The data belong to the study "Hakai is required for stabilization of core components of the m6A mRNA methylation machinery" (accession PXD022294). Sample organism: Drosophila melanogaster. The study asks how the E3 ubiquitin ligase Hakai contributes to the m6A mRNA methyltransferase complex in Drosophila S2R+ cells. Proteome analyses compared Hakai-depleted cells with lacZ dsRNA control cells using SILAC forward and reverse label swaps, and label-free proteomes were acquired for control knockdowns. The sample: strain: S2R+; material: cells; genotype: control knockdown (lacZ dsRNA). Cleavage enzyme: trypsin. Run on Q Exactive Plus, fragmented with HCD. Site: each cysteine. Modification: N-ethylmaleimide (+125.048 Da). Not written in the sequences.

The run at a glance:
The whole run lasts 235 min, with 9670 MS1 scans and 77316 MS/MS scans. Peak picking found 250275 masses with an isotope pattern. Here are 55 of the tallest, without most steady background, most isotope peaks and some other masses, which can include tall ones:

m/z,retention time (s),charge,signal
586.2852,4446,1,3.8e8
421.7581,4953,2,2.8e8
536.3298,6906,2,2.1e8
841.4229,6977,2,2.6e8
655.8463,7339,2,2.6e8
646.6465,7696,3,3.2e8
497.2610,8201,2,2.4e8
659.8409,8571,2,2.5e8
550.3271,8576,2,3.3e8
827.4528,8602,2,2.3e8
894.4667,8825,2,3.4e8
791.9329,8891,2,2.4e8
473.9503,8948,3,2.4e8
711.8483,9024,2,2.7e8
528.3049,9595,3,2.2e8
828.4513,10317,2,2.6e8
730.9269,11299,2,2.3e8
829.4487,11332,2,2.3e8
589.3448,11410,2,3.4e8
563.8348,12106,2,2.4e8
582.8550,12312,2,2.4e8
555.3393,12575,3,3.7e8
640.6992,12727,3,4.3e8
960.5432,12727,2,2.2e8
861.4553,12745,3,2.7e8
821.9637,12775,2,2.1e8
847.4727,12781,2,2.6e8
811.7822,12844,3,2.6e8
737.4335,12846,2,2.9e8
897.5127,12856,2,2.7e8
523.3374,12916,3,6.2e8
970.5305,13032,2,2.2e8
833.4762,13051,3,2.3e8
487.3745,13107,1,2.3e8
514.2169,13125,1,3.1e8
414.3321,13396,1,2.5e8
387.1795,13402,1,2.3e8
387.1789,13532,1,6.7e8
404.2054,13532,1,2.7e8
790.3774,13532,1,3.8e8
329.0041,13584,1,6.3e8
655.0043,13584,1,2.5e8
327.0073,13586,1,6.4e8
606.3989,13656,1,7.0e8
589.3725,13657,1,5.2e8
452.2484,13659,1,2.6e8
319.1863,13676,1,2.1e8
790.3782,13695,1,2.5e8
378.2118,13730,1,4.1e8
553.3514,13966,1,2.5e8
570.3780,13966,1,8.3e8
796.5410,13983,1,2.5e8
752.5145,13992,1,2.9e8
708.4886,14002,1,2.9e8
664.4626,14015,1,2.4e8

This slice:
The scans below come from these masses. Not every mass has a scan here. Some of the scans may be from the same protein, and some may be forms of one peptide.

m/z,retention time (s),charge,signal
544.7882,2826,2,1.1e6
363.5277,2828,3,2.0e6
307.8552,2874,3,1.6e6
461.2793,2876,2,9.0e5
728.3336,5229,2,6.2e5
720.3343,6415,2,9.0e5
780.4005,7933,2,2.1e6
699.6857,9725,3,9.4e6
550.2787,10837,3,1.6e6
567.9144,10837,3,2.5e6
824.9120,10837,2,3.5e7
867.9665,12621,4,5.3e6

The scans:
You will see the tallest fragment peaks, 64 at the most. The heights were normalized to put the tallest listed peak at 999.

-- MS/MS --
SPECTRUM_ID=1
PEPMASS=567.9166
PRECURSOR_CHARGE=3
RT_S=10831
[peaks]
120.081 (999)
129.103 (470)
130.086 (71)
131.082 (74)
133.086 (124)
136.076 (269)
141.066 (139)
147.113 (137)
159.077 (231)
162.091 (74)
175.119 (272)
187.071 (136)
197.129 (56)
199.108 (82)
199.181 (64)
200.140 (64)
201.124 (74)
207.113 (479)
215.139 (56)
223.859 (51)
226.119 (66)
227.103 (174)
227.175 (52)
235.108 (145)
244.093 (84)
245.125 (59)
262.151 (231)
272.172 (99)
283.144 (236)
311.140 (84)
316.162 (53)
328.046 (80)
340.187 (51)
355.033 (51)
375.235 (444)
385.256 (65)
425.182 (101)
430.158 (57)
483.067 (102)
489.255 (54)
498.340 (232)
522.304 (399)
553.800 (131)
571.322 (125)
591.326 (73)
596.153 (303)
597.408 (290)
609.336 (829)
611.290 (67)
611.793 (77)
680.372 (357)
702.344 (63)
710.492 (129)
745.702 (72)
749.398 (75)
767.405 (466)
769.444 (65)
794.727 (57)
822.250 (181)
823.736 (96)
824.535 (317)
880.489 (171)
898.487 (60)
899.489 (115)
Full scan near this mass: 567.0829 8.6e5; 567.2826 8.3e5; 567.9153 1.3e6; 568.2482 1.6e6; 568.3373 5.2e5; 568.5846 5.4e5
What each peak is:
120.081,imm. F
159.077,a2
175.119,y1
187.071,b2
199.108,internal PE-CO
201.124,internal LS
207.113,internal SF-CO
227.103,internal PE
235.108,internal SF
244.093,internal EN
245.125,y2-NH3
262.151,y2
340.187,internal IPE
375.235,y3
483.067,b4
522.304,y4
553.800,y10(2+)
591.326,y5-H2O
596.153,b5
609.336,y5
680.372,y6
749.398,y7-H2O
767.405,y7
822.250,b7
880.489,y8
Assignment: GENEIPELSASFLSR + an iron(III) ion in place of three protons (+52.911 Da) (site open)
Confidence in the match: probable, 90%
Also possible: none
Source protein: ABC-type glutathione-S-conjugate transporter (MRP, Q8T9C5)

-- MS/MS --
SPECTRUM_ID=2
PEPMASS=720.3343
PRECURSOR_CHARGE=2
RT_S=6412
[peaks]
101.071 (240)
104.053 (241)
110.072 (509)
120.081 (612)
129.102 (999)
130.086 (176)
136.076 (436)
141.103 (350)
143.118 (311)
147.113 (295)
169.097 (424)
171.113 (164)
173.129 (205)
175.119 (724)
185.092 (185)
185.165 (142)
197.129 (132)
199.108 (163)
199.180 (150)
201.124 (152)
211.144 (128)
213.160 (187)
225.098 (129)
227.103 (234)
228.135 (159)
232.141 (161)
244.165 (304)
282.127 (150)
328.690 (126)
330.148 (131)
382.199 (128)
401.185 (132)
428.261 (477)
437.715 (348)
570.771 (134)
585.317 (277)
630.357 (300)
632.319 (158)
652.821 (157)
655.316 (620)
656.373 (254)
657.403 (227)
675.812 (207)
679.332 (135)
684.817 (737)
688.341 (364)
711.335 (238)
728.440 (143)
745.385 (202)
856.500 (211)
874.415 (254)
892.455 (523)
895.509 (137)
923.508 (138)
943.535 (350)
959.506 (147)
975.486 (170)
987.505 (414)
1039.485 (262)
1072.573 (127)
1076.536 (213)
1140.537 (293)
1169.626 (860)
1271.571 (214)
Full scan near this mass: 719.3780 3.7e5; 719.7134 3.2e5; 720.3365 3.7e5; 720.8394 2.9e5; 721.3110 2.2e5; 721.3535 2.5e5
What each peak is:
104.053,imm. M
120.081,imm. F
141.103,a2
169.097,b2
175.119,y1
232.141,y2
282.127,b3-H2O
330.148,internal PMT
401.185,b4
428.261,y4
570.771,y10(2+)
630.357,y6
652.821,y12-CH4SO(2+)
675.812,y12-H2O(2+)
684.817,y12(2+)
688.341,p-CH4SO(2+)
711.335,p-H2O(2+)
745.385,y7
892.455,y8
975.486,y9-CH4SO
1039.485,y9
1076.536,y10-CH4SO
1140.537,y10
1271.571,y11
Assignment: APMTM[Oxidation]FDTTPVGR
Confidence in the match: confident, 99%
Also possible: none
Source protein: a variant or close relative of ABC-type glutathione-S-conjugate transporter (MRP, Q8T9C5)

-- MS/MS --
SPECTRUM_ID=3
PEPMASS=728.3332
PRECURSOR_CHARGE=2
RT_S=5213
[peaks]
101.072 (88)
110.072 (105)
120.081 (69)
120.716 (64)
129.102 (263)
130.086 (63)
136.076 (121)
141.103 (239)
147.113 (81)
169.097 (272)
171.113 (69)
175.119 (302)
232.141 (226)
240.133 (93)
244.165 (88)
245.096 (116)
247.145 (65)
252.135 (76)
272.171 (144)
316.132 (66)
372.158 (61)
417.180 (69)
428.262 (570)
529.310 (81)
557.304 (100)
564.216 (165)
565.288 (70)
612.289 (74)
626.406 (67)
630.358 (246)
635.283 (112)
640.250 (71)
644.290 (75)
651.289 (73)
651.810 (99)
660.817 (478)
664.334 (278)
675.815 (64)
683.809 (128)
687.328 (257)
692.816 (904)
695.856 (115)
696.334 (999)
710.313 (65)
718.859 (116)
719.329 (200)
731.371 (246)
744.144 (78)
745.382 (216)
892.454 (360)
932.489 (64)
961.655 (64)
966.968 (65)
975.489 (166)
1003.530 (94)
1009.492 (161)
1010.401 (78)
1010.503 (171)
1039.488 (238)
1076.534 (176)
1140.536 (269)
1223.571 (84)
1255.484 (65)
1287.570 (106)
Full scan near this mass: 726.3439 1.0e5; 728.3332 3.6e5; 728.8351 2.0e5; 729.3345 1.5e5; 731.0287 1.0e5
Relative to scan 2, the neutral mass is about 16.00 Da heavier. The peaks in common include scan 2's y1, y2, y4, y6, y7, y8, y9 and y10. Shifted by that mass, divided by the ion's charge: scan 2's b4 to 417.180, y11 to 1287.570, y12(2+) to 692.816.
What each peak is:
120.081,imm. F
141.103,a2
169.097,b2
175.119,y1
232.141,y2
245.096,internal PM[Oxidation]
252.135,b3-CH4SO
316.132,b3
417.180,b4
428.262,y4
529.310,y5
564.216,b5
612.289,y11-CH4SO(2+)
630.358,y6
635.283,y11-H2O(2+)
640.250,internal PM[Oxidation]TM[Oxidation]F
644.290,y11(2+)
660.817,y12-CH4SO(2+)
683.809,y12-H2O(2+)
692.816,y12(2+)
696.334,p-CH4SO(2+)
719.329,p-H2O(2+)
745.382,y7
892.454,y8
975.489,y9-CH4SO
1010.401,b9-H2O
1039.488,y9
1076.534,y10-CH4SO
1140.536,y10
1223.571,y11-CH4SO
1287.570,y11
Assignment: APM[Oxidation]TM[Oxidation]FDTTPVGR
Confidence in the match: confident, 99%
Also possible: none
Source protein: a variant or close relative of ABC-type glutathione-S-conjugate transporter (MRP, Q8T9C5)

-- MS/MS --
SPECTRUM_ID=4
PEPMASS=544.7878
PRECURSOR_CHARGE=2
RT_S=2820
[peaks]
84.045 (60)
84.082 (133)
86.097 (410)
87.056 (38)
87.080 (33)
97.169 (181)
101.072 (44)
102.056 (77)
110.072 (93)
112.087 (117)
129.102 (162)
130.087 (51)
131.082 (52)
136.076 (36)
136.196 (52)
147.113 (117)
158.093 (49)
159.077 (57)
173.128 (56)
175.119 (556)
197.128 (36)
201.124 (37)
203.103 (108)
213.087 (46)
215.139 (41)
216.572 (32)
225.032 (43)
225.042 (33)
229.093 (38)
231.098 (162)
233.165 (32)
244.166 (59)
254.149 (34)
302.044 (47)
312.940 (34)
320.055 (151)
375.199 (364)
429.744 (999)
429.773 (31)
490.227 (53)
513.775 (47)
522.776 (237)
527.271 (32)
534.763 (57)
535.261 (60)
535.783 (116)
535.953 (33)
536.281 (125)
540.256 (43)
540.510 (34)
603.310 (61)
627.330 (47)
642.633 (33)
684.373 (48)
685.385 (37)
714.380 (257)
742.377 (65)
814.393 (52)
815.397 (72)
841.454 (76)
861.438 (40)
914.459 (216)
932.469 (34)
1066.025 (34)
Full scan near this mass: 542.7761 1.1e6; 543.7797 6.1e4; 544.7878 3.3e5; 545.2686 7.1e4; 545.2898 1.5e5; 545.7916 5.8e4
What each peak is:
84.045,imm. E-H2O
86.097,imm. L/I
102.056,imm. E
112.087,imm. R-NH3
158.093,y1-NH3
175.119,y1
203.103,a2
213.087,b2-H2O
231.098,b2
375.199,y3
429.744,y7(2+)
490.227,y4
535.783,p-H2O(2+)
536.281,p-NH3(2+)
603.310,y5
714.380,b6
841.454,y7-NH3
914.459,b8
Assignment: TEVRLDAER
Confidence in the match: confident, 99%
Also possible: none
Source protein: ABC-type glutathione-S-conjugate transporter (MRP, Q8T9C5)

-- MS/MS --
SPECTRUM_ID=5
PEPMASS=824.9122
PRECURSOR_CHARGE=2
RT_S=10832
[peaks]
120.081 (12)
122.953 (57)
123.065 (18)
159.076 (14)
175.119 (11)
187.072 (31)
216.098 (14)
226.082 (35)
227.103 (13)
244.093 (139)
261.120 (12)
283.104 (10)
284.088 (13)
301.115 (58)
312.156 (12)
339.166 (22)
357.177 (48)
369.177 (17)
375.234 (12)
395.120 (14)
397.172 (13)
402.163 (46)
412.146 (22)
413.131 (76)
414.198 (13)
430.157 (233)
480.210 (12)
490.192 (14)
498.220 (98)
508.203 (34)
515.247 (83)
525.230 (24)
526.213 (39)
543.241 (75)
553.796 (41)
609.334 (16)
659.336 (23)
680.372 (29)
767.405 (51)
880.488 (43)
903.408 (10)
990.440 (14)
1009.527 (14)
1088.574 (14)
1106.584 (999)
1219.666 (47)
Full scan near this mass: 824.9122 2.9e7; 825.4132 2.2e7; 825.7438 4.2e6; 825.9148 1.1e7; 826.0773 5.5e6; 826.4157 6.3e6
Compared with scan 1, the neutral mass is about 52.92 Da lighter. Shared peaks include scan 1's b2, y1, y3, y5, y6, y7, y8 and y10(2+). Shifted by that mass: scan 1's b4 to 430.157, b5 to 543.241.
What each peak is:
120.081,imm. F
159.076,a2
175.119,y1
187.072,b2
216.098,internal EN-CO
226.082,internal EN-H2O
227.103,internal PE
244.093,internal EN
283.104,b3-H2O
284.088,b3-NH3
301.115,b3
339.166,internal NEI-H2O
357.177,internal NEI
375.234,y3
402.163,a4
412.146,b4-H2O
413.131,b4-NH3
430.157,b4
515.247,a5
525.230,b5-H2O
526.213,b5-NH3
543.241,b5
553.796,y10(2+)
609.334,y5
680.372,y6
767.405,y7
880.488,y8
1009.527,y9
1088.574,y10-H2O
1106.584,y10
1219.666,y11
Assignment: GENEIPELSASFLSR
Confidence in the match: confident, 99%
Also possible: none
Source protein: ABC-type glutathione-S-conjugate transporter (MRP, Q8T9C5)

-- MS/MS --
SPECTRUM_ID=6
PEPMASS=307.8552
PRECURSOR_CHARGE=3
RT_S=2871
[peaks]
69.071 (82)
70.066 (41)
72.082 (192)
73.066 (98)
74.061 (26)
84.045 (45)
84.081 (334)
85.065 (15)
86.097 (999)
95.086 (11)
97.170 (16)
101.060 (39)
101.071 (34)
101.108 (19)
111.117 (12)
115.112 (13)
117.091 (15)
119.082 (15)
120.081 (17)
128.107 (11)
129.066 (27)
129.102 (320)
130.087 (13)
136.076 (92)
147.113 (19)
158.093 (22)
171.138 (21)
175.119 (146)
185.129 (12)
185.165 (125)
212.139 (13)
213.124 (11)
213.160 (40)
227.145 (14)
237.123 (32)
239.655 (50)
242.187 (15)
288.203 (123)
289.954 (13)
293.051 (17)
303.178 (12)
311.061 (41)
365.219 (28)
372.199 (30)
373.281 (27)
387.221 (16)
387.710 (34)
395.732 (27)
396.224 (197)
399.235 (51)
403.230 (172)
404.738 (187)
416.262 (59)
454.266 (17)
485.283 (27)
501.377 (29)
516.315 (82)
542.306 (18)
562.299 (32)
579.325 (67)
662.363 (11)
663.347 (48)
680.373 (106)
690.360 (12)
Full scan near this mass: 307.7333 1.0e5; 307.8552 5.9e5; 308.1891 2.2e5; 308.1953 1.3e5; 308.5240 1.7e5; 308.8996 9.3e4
What each peak is:
74.061,imm. T
84.045,imm. Q-NH3
84.081,imm. K-NH3
86.097,imm. L/I
101.071,imm. Q
101.108,imm. K
136.076,imm. Y
158.093,y1-NH3
175.119,y1
242.187,b2
288.203,y2
365.219,b6-H2O(2+)
395.732,y6-H2O(2+)
396.224,y6-NH3(2+)
399.235,y3-NH3
404.738,y6(2+)
416.262,y3
562.299,y4-NH3
579.325,y4
662.363,y5-H2O
663.347,y5-NH3
680.373,y5
Assignment: IKTYQIR
Confidence in the match: confident, 99%
Also possible: none
Source protein: a variant or close relative of ABC-type glutathione-S-conjugate transporter (MRP, Q8T9C5)

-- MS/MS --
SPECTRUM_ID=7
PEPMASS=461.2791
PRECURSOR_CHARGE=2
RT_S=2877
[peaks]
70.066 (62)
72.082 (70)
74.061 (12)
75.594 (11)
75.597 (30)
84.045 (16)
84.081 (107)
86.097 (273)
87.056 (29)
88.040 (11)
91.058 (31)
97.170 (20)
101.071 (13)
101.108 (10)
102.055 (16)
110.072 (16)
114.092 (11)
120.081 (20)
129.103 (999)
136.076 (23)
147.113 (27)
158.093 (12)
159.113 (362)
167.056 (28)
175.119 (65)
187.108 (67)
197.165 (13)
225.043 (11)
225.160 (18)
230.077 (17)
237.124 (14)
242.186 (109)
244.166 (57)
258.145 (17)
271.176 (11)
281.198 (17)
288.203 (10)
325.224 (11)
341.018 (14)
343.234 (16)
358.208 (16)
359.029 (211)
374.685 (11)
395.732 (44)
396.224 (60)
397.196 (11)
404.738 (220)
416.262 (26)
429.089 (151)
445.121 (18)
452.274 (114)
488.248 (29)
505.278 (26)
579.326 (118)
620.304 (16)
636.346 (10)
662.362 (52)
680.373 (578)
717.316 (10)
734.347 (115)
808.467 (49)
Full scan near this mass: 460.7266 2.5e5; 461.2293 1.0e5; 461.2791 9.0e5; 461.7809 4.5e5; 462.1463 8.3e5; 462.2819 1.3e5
The same neutral mass as scan 6, at another charge and at about the same time. Shared peaks include that scan's b2, y1, y2, y3, y4, y5 and y6(2+).
What each peak is:
74.061,imm. T
84.045,imm. Q-NH3
84.081,imm. K-NH3
86.097,imm. L/I
101.071,imm. Q
101.108,imm. K
136.076,imm. Y
158.093,y1-NH3
175.119,y1
225.160,b2-NH3
242.186,b2
271.176,y2-NH3
288.203,y2
325.224,b3-H2O
343.234,b3
395.732,y6-H2O(2+)
396.224,y6-NH3(2+)
404.738,y6(2+)
416.262,y3
452.274,p-H2O(2+)
579.326,y4
662.362,y5-H2O
680.373,y5
808.467,y6
Assignment: IKTYQIR
Confidence in the match: confident, 99%
Also possible: none
Source protein: a variant or close relative of ABC-type glutathione-S-conjugate transporter (MRP, Q8T9C5)

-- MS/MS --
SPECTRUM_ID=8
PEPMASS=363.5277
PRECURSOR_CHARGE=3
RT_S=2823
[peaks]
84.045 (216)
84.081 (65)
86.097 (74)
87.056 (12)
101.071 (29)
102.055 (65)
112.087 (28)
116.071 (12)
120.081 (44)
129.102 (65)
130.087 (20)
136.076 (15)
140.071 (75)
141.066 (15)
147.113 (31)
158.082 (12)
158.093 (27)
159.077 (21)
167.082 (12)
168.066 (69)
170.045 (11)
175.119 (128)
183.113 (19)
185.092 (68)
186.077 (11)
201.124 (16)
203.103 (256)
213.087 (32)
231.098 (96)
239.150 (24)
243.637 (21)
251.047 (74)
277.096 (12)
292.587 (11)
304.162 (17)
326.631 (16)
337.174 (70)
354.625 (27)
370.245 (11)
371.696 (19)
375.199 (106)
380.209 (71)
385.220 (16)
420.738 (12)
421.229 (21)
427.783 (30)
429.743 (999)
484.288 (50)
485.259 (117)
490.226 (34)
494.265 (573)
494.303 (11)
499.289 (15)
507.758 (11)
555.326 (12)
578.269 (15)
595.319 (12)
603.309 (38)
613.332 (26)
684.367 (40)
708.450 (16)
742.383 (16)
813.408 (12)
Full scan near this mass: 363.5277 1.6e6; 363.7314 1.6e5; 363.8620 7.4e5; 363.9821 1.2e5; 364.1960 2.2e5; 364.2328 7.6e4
The same neutral mass as scan 4, at another charge and at about the same time. The peaks in common include scan 4's b2, y1, y3, y4, y5 and y7(2+).
What each peak is:
84.045,imm. E-H2O
86.097,imm. L/I
102.055,imm. E
112.087,imm. R-NH3
158.093,y1-NH3
175.119,y1
203.103,a2
213.087,b2-H2O
231.098,b2
243.637,b4(2+)
304.162,y2
371.696,y6-NH3(2+)
375.199,y3
380.209,y6(2+)
385.220,internal EVR
420.738,y7-H2O(2+)
421.229,y7-NH3(2+)
429.743,y7(2+)
484.288,internal VRLD
485.259,y8-H2O(2+)
490.226,y4
494.265,y8(2+)
603.309,y5
742.383,y6-NH3
Assignment: TEVRLDAER
Confidence in the match: confident, 99%
Also possible: none
Source protein: ABC-type glutathione-S-conjugate transporter (MRP, Q8T9C5)

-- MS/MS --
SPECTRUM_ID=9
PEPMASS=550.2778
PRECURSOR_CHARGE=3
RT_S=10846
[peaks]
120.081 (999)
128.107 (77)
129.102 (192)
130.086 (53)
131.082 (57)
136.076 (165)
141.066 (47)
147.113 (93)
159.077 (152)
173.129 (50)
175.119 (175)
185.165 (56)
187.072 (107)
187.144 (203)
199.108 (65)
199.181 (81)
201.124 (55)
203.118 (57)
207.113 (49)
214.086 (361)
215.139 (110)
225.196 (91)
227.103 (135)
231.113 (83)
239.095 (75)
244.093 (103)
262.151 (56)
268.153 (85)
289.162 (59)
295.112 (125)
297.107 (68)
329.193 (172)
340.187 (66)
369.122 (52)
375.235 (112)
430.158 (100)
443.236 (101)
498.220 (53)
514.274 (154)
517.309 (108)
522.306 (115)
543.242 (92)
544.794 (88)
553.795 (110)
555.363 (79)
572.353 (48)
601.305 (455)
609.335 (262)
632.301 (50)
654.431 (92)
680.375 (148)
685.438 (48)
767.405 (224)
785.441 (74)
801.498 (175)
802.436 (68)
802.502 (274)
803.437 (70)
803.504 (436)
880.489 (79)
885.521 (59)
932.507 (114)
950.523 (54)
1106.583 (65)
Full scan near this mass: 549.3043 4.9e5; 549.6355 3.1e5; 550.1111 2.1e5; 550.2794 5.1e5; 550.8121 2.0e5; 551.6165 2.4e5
The same neutral mass as scan 5, in a different charge state and at about the same time. Shared peaks include scan 5's y1, y3, y5, y6, y7, y8, y10 and y10(2+).
What each peak is:
120.081,imm. F
159.077,a2
175.119,y1
187.072,b2
262.151,y2
340.187,internal EIP
375.235,y3
430.158,b4
522.306,y4
543.242,b5
544.794,y10-H2O(2+)
553.795,y10(2+)
609.335,y5
680.375,y6
767.405,y7
880.489,y8
1106.583,y10
Assignment: GENEIPELSASFLSR
Confidence in the match: confident, 99%
Also possible: none
Source protein: ABC-type glutathione-S-conjugate transporter (MRP, Q8T9C5)

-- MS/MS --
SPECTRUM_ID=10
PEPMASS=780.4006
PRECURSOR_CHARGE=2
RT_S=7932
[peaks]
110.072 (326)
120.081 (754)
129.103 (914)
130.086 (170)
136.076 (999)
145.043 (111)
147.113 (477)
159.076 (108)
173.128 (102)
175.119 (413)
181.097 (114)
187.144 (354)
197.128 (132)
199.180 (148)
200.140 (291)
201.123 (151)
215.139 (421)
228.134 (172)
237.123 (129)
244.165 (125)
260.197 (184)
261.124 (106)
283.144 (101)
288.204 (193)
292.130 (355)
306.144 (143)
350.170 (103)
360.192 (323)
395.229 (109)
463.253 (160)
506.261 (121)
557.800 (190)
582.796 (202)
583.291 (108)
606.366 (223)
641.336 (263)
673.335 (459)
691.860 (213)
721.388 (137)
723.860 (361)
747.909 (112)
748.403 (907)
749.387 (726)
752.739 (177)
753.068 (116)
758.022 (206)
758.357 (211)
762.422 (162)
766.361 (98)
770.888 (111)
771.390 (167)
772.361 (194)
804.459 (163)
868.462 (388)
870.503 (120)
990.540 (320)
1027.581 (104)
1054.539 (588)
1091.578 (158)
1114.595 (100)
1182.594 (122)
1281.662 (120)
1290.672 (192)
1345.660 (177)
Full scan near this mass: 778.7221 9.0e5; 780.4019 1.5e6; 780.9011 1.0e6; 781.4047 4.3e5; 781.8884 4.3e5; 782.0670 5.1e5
What each peak is:
120.081,imm. F
129.103,y1-H2O
130.086,y1-NH3
136.076,imm. Y
147.113,y1
187.144,a2
197.128,b2-H2O
215.139,b2
260.197,y2
292.130,internal YQ
360.192,b3-H2O
506.261,b4
582.796,y9-H2O(2+)
583.291,y9-NH3(2+)
606.366,y5
641.336,y10-CH4SO(2+)
673.335,y10(2+)
691.860,y11-CH4SO(2+)
721.388,y6
723.860,y11(2+)
748.403,p-CH4SO(2+)
771.390,p-H2O(2+)
804.459,y7-CH4SO
868.462,y7
990.540,y8-CH4SO
1054.539,y8
1182.594,y9
1281.662,y10-CH4SO
1345.660,y10
Assignment: ITYQWFDKM[Oxidation]ALK
Confidence in the match: confident, 99%
Also possible: none
Source protein: ABC-type glutathione-S-conjugate transporter (MRP, Q8T9C5)

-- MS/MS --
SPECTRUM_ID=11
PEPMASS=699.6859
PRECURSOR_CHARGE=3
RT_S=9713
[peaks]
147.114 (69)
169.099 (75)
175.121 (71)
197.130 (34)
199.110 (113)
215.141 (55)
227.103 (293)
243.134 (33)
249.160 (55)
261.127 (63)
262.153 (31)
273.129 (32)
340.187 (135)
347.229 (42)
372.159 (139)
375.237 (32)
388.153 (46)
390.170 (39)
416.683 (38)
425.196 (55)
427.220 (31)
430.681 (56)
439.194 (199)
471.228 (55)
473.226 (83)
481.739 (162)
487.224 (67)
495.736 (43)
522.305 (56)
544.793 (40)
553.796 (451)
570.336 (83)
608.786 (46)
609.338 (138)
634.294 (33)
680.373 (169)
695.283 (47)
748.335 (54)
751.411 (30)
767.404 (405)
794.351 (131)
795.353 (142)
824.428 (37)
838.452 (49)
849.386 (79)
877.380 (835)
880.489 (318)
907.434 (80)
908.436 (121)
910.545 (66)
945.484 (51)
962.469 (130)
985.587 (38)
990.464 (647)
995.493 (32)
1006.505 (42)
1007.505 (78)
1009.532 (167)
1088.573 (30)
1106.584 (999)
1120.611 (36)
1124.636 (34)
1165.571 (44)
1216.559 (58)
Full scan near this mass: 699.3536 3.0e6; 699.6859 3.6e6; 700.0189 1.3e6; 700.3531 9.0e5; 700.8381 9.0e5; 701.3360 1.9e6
What each peak is:
175.121,y1
199.110,internal PE-CO
215.141,internal EI-CO
227.103,internal PE
243.134,internal EI
262.153,y2
340.187,internal EIP
375.237,y3
427.220,internal PELS
430.681,b7-NH3(2+)
439.194,b7(2+)
471.228,internal QRGE
487.224,b8-NH3(2+)
495.736,b8(2+)
522.305,y4
544.793,y10-H2O(2+)
553.796,y10(2+)
608.786,b10(2+)
609.338,y5
634.294,b5
680.373,y6
748.335,b6
767.404,y7
849.386,a7
877.380,b7
880.489,y8
962.469,a8
990.464,b8
1009.532,y9
1088.573,y10-H2O
1106.584,y10
1216.559,b10
Assignment: YQRGENEIPELSASFLSR with an M+1 precursor
Confidence in the match: confident, 99%
Also possible: none
Source protein: ABC-type glutathione-S-conjugate transporter (MRP, Q8T9C5)

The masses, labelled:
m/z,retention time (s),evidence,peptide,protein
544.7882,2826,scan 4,TEVRLDAER,MRP
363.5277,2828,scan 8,TEVRLDAER,MRP
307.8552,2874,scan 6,IKTYQIR,a variant or close relative of MRP
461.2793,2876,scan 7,IKTYQIR,a variant or close relative of MRP
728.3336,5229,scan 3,APM[Oxidation]TM[Oxidation]FDTTPVGR,a variant or close relative of MRP
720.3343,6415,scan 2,APMTM[Oxidation]FDTTPVGR,a variant or close relative of MRP
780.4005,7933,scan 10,ITYQWFDKM[Oxidation]ALK,MRP
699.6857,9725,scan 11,YQRGENEIPELSASFLSR with an M+1 precursor,MRP
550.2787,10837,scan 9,GENEIPELSASFLSR,MRP
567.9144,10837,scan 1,GENEIPELSASFLSR + an iron(III) ion in place of three protons (+52.911 Da) (site open),MRP
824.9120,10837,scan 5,GENEIPELSASFLSR,MRP
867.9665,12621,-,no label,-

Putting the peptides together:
- Scans 1, 2, 3, 4, 5, 6, 7, 8, 9, 10 and 11: 6 peptides of ABC-type glutathione-S-conjugate transporter (MRP, Q8T9C5) or of its close relatives.